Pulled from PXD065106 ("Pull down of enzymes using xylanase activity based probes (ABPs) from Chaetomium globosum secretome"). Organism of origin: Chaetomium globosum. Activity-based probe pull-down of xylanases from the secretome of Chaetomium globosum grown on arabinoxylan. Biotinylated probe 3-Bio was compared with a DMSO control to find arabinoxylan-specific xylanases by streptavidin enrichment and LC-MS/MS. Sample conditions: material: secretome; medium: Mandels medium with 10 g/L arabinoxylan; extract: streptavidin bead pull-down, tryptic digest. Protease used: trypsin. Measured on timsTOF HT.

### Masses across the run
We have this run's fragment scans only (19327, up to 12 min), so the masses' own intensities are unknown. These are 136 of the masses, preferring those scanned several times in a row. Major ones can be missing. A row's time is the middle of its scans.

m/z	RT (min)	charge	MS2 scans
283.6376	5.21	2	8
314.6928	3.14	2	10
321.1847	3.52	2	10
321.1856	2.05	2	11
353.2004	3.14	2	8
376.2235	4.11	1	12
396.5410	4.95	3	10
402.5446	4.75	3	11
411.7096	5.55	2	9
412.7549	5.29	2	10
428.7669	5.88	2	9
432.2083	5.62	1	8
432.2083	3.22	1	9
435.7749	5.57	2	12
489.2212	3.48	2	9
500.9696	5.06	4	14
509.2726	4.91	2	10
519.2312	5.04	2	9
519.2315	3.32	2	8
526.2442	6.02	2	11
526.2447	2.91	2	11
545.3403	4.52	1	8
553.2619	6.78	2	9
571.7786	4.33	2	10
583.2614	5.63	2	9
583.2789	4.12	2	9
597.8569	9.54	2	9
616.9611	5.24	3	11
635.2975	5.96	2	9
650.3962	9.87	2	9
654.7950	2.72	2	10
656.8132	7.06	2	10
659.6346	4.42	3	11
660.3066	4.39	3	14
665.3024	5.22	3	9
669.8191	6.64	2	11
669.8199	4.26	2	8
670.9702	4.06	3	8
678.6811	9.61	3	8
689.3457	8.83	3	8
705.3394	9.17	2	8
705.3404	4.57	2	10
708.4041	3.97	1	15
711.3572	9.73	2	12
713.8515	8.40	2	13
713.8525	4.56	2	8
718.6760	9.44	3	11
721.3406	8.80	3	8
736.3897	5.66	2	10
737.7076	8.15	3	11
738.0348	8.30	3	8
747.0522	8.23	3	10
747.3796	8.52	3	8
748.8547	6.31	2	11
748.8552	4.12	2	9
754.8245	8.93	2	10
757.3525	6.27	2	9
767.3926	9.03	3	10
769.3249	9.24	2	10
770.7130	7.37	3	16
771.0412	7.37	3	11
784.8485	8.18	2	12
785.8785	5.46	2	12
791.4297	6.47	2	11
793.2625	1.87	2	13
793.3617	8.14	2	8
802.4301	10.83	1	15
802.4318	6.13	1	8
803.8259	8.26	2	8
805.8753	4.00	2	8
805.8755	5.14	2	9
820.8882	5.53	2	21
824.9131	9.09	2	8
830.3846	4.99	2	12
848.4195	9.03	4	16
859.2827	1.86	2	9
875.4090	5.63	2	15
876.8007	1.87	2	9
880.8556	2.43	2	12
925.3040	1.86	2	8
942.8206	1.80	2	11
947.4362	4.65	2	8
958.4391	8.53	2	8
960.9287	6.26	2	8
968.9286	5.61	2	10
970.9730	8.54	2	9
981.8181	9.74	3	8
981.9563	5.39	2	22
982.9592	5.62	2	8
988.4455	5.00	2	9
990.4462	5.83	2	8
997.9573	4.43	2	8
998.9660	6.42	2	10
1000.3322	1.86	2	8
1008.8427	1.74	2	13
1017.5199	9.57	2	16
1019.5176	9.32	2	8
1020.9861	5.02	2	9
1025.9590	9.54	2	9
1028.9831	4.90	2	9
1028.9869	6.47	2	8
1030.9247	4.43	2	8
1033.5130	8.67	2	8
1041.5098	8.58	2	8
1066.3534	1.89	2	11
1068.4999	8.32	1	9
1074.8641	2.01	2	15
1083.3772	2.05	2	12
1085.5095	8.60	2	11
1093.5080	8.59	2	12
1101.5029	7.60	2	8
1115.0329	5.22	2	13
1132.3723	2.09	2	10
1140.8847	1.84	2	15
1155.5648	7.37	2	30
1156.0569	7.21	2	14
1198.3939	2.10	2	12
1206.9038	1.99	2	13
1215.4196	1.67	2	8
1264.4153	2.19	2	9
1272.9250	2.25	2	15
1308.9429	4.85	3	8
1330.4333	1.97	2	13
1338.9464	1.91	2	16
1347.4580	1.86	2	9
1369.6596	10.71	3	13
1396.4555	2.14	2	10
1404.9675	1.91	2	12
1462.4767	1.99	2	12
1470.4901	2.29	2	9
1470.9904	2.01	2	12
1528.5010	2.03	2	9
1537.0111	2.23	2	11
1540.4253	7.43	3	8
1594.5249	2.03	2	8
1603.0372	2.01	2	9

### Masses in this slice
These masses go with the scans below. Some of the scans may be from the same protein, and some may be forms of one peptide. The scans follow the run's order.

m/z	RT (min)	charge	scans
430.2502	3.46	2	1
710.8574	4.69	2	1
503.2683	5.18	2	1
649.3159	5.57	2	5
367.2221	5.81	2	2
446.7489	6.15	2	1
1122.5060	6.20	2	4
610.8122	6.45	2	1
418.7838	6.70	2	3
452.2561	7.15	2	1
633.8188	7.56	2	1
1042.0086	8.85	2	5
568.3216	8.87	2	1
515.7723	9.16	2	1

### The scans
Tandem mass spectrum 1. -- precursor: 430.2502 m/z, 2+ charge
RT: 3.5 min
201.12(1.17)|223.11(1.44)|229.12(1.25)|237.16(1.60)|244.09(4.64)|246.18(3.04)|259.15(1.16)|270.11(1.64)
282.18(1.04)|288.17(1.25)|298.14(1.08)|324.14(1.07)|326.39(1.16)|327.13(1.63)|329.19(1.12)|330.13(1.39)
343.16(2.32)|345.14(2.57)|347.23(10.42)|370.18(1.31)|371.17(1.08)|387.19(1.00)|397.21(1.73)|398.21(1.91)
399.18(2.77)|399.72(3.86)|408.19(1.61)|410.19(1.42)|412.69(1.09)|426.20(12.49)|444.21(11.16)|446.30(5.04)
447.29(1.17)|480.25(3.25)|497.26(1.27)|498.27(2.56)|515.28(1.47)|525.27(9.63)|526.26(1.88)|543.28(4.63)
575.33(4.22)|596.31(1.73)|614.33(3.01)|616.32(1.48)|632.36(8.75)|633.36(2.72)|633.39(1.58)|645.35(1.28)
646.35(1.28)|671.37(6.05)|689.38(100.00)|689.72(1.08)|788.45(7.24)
Peptide candidates:
#1 AVGGEVTVK [99%]
Interpreted peaks: y2+ 246.18, y3+ 347.23, y4+ 446.30, y5+ 575.33, y5++ 288.17, y6+ 632.36, y7+ 689.38, y8+ 788.45, y7-H2O+ 671.37, b7-H2O+ 596.31, internal VT 201.12, internal EV 229.12, internal GGE 244.09, internal VGGE 343.16, internal GEVT 387.19

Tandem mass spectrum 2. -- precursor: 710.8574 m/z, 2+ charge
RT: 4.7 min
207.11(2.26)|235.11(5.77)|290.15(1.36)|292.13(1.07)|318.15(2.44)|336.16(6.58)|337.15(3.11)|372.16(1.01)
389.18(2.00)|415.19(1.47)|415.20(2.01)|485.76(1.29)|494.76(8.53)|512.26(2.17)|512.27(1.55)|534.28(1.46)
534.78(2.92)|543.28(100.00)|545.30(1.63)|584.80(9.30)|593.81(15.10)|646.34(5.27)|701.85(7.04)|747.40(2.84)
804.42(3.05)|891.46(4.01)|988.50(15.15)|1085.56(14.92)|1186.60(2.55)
Peptide candidates:
#1 AYTPPSGTTIEGAR [99%]
Interpreted peaks: y5+ 545.30, y7+ 747.40, y8+ 804.42, y9+ 891.46, y10+ 988.50, y10++ 494.76, y11+ 1085.56, y11++ 543.28, y12+ 1186.60, y12++ 593.81, b2+ 235.11, b3+ 336.16, y4-NH3+ 415.19, y10-H2O++ 485.76, y11-H2O++ 534.28, y12-H2O++ 584.80, b3-H2O+ 318.15, b4-H2O+ 415.20, a2+ 207.11, prec-H2O++ 701.85

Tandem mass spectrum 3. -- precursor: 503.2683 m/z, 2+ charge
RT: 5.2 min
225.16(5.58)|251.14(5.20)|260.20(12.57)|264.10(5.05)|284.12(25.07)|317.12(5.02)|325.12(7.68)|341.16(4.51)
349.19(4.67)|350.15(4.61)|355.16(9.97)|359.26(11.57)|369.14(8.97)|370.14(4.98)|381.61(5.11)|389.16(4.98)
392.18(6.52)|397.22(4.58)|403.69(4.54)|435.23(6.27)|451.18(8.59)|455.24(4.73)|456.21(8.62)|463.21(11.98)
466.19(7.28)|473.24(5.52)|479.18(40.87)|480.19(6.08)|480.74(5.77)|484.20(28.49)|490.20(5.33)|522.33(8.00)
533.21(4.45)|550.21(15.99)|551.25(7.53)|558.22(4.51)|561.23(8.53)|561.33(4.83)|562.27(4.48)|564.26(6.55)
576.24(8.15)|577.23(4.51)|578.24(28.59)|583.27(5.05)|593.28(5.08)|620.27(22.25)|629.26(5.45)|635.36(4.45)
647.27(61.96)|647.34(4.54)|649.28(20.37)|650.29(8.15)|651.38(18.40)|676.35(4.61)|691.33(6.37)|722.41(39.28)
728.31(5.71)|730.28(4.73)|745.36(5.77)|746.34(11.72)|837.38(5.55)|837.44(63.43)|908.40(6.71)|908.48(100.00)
Peptide candidates:
#1 PADAEYVLK [99%]
Interpreted peaks: y2+ 260.20, y3+ 359.26, y4+ 522.33, y5+ 651.38, y6+ 722.41, y7+ 837.44, y8+ 908.48, b3+ 284.12, b4+ 355.16, b5+ 484.20, b6+ 647.27, b7+ 746.34, b5-H2O+ 466.19, b6-H2O+ 629.26, b7-H2O+ 728.31, internal DAEY 479.18

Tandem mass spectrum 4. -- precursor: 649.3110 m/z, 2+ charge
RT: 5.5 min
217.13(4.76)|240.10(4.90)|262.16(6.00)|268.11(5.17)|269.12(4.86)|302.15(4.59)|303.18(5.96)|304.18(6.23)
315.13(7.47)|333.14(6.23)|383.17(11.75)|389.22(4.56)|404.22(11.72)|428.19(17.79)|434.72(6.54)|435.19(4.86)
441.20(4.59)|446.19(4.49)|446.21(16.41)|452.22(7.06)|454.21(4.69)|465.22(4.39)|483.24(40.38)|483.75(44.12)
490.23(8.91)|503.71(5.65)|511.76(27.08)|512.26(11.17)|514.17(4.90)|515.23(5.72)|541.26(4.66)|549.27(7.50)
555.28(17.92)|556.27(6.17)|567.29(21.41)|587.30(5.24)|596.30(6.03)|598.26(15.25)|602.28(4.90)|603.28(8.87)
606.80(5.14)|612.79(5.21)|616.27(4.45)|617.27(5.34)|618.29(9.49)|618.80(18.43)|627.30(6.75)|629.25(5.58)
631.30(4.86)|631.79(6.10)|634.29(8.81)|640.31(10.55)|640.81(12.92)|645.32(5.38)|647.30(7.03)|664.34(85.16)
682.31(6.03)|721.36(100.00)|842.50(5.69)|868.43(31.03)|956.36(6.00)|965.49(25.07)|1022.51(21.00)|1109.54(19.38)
Peptide candidates:
#1 STSGPFGPYTQR [99%]
Interpreted peaks: y2+ 303.18, y3+ 404.22, y4+ 567.29, y5+ 664.34, y6+ 721.36, y7+ 868.43, y7++ 434.72, y8+ 965.49, y8++ 483.24, y9+ 1022.51, y9++ 511.76, y10+ 1109.54, y10++ 555.28, b4+ 333.14, b7+ 634.29, b4-H2O+ 315.13, b7-H2O+ 616.27, prec-H2O++ 640.31, prec-NH3++ 640.81, internal GPF 302.15, internal FGPY 465.22, internal PYTQ 490.23, y8++ M+1 483.75

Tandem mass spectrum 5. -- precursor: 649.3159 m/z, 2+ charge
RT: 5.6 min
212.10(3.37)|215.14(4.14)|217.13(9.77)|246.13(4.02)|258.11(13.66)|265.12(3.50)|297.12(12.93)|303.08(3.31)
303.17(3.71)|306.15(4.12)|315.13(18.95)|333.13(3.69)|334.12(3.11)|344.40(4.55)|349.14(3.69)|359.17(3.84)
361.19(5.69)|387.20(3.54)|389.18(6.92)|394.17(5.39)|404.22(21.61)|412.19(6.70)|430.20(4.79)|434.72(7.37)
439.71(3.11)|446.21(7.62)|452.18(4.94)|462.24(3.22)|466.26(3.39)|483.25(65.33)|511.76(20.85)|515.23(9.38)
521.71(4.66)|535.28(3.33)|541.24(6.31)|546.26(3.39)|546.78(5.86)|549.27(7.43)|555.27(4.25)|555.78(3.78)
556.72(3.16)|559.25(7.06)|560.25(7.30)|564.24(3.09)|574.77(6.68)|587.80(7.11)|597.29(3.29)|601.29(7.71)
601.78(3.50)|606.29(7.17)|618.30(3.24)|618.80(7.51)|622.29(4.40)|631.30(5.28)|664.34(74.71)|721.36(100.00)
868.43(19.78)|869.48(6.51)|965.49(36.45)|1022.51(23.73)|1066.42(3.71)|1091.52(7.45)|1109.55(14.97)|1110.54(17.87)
Same precursor as scan 4 and at about the same time. The peaks in common include that scan's y7+, y7++, y8+, y8++, y9+, y9++, y10+ and y10++.
Peptide candidates:
#1 STSGPFGPYTQR [99%]
Interpreted peaks: y2+ 303.17, y3+ 404.22, y5+ 664.34, y6+ 721.36, y6++ 361.19, y7+ 868.43, y7++ 434.72, y8+ 965.49, y8++ 483.25, y9+ 1022.51, y9++ 511.76, y10+ 1109.55, y10++ 555.27, b5+ 430.20, y3-NH3+ 387.20, y4-H2O+ 549.27, y10-H2O+ 1091.52, y10-H2O++ 546.26, y11-NH3++ 597.29, b3-H2O+ 258.11, b4-H2O+ 315.13, b5-H2O+ 412.19, b6-H2O+ 559.25, internal YT 265.12, internal GPFG 359.17, internal SGPF 389.18

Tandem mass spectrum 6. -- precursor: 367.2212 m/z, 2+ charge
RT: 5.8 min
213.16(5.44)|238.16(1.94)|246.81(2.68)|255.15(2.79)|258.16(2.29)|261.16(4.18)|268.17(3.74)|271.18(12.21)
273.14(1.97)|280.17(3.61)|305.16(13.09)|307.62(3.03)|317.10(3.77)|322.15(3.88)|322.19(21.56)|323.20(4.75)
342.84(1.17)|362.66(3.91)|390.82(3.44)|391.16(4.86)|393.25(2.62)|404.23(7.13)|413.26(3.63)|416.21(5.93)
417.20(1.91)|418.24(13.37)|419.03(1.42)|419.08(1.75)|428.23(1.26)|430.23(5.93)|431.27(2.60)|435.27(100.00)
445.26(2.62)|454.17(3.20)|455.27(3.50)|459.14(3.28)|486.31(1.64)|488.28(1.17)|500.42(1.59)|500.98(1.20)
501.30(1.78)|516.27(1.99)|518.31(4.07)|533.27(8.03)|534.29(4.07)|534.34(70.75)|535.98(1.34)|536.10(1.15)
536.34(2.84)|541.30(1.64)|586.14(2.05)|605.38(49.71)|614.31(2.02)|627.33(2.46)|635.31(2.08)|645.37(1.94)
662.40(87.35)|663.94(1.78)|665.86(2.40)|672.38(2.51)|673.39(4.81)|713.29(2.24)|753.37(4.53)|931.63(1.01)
Peptide candidates:
#1 AGAVLFR [99%]
Interpreted peaks: y2+ 322.19, y3+ 435.27, y4+ 534.34, y5+ 605.38, y6+ 662.40, y2-NH3+ 305.16, y3-NH3+ 418.24, y6-NH3+ 645.37, internal VL 213.16, internal AVLF 431.27

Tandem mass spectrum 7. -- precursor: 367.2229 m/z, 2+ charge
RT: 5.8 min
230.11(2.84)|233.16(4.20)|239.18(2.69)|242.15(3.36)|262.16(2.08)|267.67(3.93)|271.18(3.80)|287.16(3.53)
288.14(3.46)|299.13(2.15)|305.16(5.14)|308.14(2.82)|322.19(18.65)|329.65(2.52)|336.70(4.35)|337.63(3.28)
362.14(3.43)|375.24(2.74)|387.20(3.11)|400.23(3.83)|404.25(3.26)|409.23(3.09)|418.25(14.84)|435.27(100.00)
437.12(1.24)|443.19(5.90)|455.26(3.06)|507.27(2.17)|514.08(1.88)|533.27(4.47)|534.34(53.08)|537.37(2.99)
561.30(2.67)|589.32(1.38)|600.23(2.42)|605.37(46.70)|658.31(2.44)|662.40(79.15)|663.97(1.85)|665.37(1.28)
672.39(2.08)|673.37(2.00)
Same precursor as scan 6 and at about the same time. Shared peaks include scan 6's y2+, y3+, y4+, y5+ and y6+.
Peptide candidates:
#1 AGAVLFR [99%]
Interpreted peaks: y2+ 322.19, y3+ 435.27, y4+ 534.34, y4++ 267.67, y5+ 605.37, y6+ 662.40, y2-NH3+ 305.16, y3-NH3+ 418.25

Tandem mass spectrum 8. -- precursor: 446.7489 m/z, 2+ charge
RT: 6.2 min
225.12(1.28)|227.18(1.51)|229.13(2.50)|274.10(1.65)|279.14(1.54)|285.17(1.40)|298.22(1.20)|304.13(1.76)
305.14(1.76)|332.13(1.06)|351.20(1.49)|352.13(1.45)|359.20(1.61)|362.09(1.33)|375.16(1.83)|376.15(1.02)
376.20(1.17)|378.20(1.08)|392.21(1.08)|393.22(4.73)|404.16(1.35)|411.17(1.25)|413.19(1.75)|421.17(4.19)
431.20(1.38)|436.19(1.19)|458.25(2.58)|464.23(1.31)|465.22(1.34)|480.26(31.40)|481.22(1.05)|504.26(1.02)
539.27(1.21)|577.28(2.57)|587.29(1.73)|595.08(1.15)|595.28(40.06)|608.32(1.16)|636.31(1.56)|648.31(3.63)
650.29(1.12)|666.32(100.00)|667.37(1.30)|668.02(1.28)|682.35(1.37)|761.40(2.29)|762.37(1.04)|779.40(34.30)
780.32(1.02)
Peptide candidates:
#1 LLADSFAR [99%]
Interpreted peaks: y3+ 393.22, y4+ 480.26, y5+ 595.28, y6+ 666.32, y7+ 779.40, b2+ 227.18, b3+ 298.22, y2-NH3+ 229.13, y3-NH3+ 376.20, y5-H2O+ 577.28, y6-H2O+ 648.31, y7-H2O+ 761.40, y7-NH3+ 762.37, internal ADS 274.10, internal ADSF 421.17

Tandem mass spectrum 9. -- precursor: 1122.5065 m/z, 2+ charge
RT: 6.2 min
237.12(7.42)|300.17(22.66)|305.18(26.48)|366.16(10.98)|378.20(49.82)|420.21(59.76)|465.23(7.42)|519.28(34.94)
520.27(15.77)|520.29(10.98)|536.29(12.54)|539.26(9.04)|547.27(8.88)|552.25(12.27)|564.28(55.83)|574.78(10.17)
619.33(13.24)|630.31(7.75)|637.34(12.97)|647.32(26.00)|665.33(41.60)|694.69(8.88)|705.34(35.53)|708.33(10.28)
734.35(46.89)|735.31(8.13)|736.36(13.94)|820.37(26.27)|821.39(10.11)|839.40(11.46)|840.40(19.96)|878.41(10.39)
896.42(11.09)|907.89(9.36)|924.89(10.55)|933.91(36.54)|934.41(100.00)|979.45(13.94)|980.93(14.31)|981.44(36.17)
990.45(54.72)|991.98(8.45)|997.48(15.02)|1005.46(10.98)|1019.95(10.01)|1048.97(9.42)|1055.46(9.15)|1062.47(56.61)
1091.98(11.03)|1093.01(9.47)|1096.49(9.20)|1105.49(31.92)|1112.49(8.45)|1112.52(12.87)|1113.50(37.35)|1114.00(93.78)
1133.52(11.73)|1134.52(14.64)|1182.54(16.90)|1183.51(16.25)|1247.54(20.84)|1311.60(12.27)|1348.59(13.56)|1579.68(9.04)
Peptide candidates:
#1 TYIWTSSGTNAGANDGEVDASK [99%]
Interpreted peaks: y3+ 305.18, y4+ 420.21, y5+ 519.28, y7+ 705.34, y8+ 820.37, y9+ 934.41, y10+ 1005.46, y11+ 1062.47, y12+ 1133.52, y13+ 1247.54, y14+ 1348.59, y17+ 1579.68, y19++ 933.91, y20++ 990.45, b3+ 378.20, b4+ 564.28, b5+ 665.33, b7+ 839.40, b8+ 896.42, b9+ 997.48, b11+ 1182.54, y6-H2O+ 630.31, y19-H2O++ 924.89, y20-H2O++ 981.44, b5-H2O+ 647.32, b6-H2O+ 734.35, b7-H2O+ 821.39, b8-H2O+ 878.41, b9-H2O+ 979.45, a2+ 237.12, a4+ 536.29, a5+ 637.34, prec-H2O++ 1113.50, prec-NH3++ 1114.00, internal IW 300.17, y12+ M+1 1134.52

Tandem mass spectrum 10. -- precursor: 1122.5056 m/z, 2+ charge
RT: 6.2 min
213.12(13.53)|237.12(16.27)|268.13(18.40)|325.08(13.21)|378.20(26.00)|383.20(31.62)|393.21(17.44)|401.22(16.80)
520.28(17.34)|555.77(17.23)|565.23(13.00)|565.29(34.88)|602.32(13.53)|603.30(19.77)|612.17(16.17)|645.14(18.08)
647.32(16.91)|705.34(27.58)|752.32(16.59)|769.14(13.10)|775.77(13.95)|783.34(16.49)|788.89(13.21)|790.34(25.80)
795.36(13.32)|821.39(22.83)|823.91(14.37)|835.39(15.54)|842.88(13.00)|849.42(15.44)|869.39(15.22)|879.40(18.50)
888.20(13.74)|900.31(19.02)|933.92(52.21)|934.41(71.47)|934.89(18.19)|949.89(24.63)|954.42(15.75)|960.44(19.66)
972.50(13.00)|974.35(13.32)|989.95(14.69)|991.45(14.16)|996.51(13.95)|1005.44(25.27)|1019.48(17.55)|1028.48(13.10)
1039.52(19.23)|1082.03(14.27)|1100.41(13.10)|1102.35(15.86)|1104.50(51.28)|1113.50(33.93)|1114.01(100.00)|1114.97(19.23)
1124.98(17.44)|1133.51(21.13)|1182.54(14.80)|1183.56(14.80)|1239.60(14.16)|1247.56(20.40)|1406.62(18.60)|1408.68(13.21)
The same precursor as scan 9 and at about the same time. The peaks in common include that scan's b3+, b11+, y7+, y9+, y10+, y12+, y13+ and y19++.
Peptide candidates:
#1 TYIWTSSGTNAGANDGEVDASK [90%]
Interpreted peaks: y7+ 705.34, y9+ 934.41, y10+ 1005.44, y12+ 1133.51, y13+ 1247.56, y17++ 790.34, y19++ 933.92, b3+ 378.20, b11+ 1182.54, b5-H2O+ 647.32, b7-H2O+ 821.39, b14-H2O+ 1406.62, a2+ 237.12, prec-H2O++ 1113.50, prec-NH3++ 1114.01

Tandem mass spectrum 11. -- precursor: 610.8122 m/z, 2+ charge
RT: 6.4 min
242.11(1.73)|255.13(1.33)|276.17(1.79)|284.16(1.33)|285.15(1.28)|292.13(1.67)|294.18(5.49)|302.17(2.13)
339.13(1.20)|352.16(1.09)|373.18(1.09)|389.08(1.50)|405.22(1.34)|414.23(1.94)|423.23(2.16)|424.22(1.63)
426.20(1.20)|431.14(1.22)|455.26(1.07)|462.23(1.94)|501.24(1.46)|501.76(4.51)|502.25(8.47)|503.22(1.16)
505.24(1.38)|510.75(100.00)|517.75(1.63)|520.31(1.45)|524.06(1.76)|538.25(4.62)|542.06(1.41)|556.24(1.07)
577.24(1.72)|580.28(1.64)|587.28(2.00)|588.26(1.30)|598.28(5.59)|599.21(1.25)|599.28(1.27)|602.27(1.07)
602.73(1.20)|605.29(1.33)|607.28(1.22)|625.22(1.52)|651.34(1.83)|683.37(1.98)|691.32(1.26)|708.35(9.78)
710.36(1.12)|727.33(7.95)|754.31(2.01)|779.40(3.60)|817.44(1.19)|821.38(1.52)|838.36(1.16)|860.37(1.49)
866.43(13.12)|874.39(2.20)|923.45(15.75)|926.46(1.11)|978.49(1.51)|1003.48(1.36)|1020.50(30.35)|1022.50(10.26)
Peptide candidates:
#1 TVPGSAGLDEFK [99%]
Interpreted peaks: y2+ 294.18, y3+ 423.23, y4+ 538.25, y5+ 651.34, y6+ 708.35, y7+ 779.40, y8+ 866.43, y9+ 923.45, y9++ 462.23, y10+ 1020.50, y10++ 510.75, b8+ 683.37, y2-H2O+ 276.17, y3-H2O+ 405.22, y6-NH3+ 691.32, y10-NH3+ 1003.48, y10-H2O++ 501.76, y10-NH3++ 502.25, b5-H2O+ 424.22, internal PGS 242.11

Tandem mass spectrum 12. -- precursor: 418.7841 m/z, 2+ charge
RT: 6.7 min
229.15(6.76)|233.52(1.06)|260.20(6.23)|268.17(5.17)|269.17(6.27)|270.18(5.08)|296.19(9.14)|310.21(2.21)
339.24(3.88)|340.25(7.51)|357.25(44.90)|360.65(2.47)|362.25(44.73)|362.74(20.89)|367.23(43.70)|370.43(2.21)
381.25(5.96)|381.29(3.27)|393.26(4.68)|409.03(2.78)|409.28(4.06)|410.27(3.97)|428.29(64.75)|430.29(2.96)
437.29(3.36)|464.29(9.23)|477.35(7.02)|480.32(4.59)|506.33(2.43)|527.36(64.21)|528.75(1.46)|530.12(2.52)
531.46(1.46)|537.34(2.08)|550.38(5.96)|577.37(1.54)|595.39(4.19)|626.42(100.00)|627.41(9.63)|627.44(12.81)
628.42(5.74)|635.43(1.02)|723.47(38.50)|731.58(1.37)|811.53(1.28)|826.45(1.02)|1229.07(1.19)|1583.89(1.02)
Peptide candidates:
#1 IPVVAPLK [99%]
Interpreted peaks: y2+ 260.20, y3+ 357.25, y4+ 428.29, y5+ 527.36, y6+ 626.42, y7+ 723.47, y7++ 362.25, b3+ 310.21, b4+ 409.28, b5+ 480.32, b6+ 577.37, prec-NH3++ 410.27, internal VAP 268.17, internal VVA 270.18, internal PVVA 367.23, internal VAPL 381.25

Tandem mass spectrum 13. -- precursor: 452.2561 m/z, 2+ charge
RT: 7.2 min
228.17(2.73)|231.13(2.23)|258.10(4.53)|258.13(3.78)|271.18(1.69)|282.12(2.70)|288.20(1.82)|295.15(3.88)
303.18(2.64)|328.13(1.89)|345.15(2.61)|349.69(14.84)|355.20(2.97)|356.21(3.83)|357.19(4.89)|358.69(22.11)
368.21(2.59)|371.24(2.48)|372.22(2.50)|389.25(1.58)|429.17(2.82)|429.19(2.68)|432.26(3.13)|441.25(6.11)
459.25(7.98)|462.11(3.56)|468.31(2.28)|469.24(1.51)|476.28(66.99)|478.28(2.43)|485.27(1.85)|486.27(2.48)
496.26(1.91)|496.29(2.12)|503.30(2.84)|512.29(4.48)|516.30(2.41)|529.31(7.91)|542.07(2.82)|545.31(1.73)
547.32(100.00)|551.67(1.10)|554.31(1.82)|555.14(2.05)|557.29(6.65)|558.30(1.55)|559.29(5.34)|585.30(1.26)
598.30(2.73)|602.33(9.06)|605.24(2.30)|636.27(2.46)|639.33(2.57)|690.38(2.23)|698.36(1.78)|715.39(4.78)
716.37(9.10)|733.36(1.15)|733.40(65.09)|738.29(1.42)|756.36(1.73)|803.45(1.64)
Peptide candidates:
#1 GIWASTLR [99%]
Interpreted peaks: y2+ 288.20, y3+ 389.25, y4+ 476.28, y5+ 547.32, y6+ 733.40, b3+ 357.19, y2-NH3+ 271.18, y3-H2O+ 371.24, y3-NH3+ 372.22, y4-NH3+ 459.25, y5-H2O+ 529.31, y6-H2O+ 715.39, y6-NH3+ 716.37, y6-NH3++ 358.69, b6-H2O+ 598.30, internal WA 258.13, internal WAS 345.15

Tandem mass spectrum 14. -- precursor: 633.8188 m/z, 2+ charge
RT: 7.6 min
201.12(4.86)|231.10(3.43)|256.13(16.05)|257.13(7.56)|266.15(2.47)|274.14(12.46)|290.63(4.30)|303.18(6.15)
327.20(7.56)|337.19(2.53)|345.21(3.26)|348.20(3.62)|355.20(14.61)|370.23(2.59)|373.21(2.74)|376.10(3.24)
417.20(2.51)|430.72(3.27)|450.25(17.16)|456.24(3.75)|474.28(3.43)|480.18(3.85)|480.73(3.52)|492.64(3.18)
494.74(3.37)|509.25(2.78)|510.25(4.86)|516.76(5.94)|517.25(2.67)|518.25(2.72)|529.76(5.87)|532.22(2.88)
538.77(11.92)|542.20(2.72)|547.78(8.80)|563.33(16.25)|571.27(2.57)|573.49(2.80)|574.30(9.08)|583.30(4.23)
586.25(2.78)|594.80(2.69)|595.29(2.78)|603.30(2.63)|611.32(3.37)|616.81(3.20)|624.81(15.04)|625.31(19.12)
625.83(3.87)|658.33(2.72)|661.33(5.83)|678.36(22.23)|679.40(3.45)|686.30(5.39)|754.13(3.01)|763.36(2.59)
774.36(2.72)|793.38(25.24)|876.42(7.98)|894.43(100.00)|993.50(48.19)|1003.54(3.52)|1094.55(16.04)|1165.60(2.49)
Peptide candidates:
#1 TATVTDDLFGAR [99%]
Interpreted peaks: y3+ 303.18, y4+ 450.25, y5+ 563.33, y6+ 678.36, y7+ 793.38, y8+ 894.43, y9+ 993.50, y10+ 1094.55, y10++ 547.78, y11+ 1165.60, y11++ 583.30, b3+ 274.14, b4+ 373.21, y6-NH3+ 661.33, y8-H2O+ 876.42, y10-H2O++ 538.77, y11-H2O++ 574.30, b3-H2O+ 256.13, b4-H2O+ 355.20, b5-H2O+ 456.24, b6-H2O+ 571.27, b7-H2O+ 686.30, a4+ 345.21, prec-H2O++ 624.81, prec-NH3++ 625.31

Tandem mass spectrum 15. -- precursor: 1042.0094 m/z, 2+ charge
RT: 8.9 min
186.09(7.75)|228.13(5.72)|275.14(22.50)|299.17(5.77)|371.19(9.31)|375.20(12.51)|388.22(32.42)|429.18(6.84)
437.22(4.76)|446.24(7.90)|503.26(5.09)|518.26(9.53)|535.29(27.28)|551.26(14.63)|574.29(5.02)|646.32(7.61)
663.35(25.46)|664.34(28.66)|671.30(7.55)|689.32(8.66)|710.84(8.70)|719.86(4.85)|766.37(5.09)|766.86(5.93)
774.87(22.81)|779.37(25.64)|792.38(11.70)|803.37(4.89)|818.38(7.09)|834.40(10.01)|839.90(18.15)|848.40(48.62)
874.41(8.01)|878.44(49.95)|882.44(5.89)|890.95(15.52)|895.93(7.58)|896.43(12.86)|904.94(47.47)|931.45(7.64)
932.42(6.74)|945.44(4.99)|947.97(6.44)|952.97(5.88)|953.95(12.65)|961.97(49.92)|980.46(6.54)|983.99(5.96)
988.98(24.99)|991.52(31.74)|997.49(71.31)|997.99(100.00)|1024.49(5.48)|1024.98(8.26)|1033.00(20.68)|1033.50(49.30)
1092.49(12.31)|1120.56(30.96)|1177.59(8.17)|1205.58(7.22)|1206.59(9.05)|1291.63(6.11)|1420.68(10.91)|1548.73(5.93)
Peptide candidates: not identified

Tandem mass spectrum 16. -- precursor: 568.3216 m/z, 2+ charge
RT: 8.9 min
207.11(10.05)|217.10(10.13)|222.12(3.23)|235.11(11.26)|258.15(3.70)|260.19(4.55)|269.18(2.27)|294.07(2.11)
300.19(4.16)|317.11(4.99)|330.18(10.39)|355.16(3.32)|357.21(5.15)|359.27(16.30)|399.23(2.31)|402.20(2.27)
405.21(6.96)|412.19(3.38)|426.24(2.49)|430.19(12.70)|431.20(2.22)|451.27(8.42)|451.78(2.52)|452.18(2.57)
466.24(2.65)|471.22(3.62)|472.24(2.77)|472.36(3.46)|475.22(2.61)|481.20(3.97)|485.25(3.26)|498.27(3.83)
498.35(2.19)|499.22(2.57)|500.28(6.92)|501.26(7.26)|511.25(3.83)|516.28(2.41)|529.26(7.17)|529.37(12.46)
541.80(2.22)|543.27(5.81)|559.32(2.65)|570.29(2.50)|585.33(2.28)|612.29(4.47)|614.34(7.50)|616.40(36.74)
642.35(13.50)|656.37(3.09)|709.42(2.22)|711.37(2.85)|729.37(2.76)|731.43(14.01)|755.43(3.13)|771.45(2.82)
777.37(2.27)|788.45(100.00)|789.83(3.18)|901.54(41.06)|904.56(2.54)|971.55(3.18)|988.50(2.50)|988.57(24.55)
Peptide candidates:
#1 FSLGDSGLVLK [99%]
Interpreted peaks: y2+ 260.19, y3+ 359.27, y5+ 529.37, y6+ 616.40, y7+ 731.43, y8+ 788.45, y9+ 901.54, y9++ 451.27, y10+ 988.57, b2+ 235.11, b4+ 405.21, b8+ 777.37, y6-NH3++ 300.19, y7-H2O++ 357.21, b2-H2O+ 217.10, b3-H2O+ 330.18, a2+ 207.11, prec-H2O++ 559.32, internal SLG 258.15, internal GDSG 317.11

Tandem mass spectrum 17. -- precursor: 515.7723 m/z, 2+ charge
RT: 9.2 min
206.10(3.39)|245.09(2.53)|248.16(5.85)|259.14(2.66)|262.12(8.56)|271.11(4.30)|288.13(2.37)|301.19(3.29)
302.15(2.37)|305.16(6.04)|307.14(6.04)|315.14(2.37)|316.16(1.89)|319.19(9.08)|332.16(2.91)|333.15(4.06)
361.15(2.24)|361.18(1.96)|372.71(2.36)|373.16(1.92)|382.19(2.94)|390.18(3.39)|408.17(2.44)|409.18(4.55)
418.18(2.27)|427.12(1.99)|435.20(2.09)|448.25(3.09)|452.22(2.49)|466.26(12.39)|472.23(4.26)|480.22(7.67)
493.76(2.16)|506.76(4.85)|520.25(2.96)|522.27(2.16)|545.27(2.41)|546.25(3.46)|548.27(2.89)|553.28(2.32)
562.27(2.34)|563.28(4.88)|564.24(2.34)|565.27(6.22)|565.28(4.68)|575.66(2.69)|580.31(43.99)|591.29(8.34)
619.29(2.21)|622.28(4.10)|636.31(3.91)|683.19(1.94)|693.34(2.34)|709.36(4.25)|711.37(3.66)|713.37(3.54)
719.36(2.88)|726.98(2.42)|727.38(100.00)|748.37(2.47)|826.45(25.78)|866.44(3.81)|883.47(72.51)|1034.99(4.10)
Peptide candidates:
#1 FGVFNFATK [99%]
Interpreted peaks: y2+ 248.16, y3+ 319.19, y4+ 466.26, y5+ 580.31, y6+ 727.38, y7+ 826.45, y8+ 883.47, b5+ 565.27, y3-H2O+ 301.19, y5-NH3+ 563.28, y6-H2O+ 709.36, y8-NH3+ 866.44, prec-H2O++ 506.76, internal FN 262.12, internal NFA 333.15, internal VFN 361.18, internal FNF 409.18, internal FNFA 480.22

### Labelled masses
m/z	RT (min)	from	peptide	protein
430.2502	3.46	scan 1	AVGGEVTVK	Beta-xylosidase C-terminal Concanavalin A-like domain-containing protein (Q2H7D3)
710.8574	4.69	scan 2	AYTPPSGTTIEGAR	Beta-xylosidase C-terminal Concanavalin A-like domain-containing protein (Q2H7D3)
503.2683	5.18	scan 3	PADAEYVLK	Beta-xylosidase C-terminal Concanavalin A-like domain-containing protein (Q2H7D3)
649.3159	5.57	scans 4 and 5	STSGPFGPYTQR	Beta-xylosidase C-terminal Concanavalin A-like domain-containing protein (Q2H7D3)
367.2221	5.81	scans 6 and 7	AGAVLFR	Beta-xylosidase C-terminal Concanavalin A-like domain-containing protein (Q2H7D3)
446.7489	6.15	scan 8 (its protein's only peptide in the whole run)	LLADSFAR	Dienelactone hydrolase domain-containing protein (Q2H8L7) (rests on one peptide)
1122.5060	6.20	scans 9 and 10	TYIWTSSGTNAGANDGEVDASK	Beta-xylosidase C-terminal Concanavalin A-like domain-containing protein (Q2H7D3)
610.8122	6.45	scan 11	TVPGSAGLDEFK	Beta-xylosidase C-terminal Concanavalin A-like domain-containing protein (Q2H7D3)
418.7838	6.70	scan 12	IPVVAPLK	Beta-xylosidase C-terminal Concanavalin A-like domain-containing protein (Q2H7D3)
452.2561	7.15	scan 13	GIWASTLR	Beta-xylosidase C-terminal Concanavalin A-like domain-containing protein (Q2H7D3)
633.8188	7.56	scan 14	TATVTDDLFGAR	Beta-xylosidase C-terminal Concanavalin A-like domain-containing protein (Q2H7D3)
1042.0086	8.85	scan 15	not assigned	-
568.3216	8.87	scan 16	FSLGDSGLVLK	Beta-xylosidase C-terminal Concanavalin A-like domain-containing protein (Q2H7D3)
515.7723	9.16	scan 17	FGVFNFATK	Beta-xylosidase C-terminal Concanavalin A-like domain-containing protein (Q2H7D3)

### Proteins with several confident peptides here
- Scans 1, 2, 3, 4, 5, 6, 7, 9, 10, 11, 12, 13, 14, 16 and 17: 12 peptides of Beta-xylosidase C-terminal Concanavalin A-like domain-containing protein (CHGG_05432, Q2H7D3). These scans cover residues 81-88, 107-128, 181-194, 209-229, 272-279, 309-320, 339-361, 390-396 and 431-448 of its 455 residues.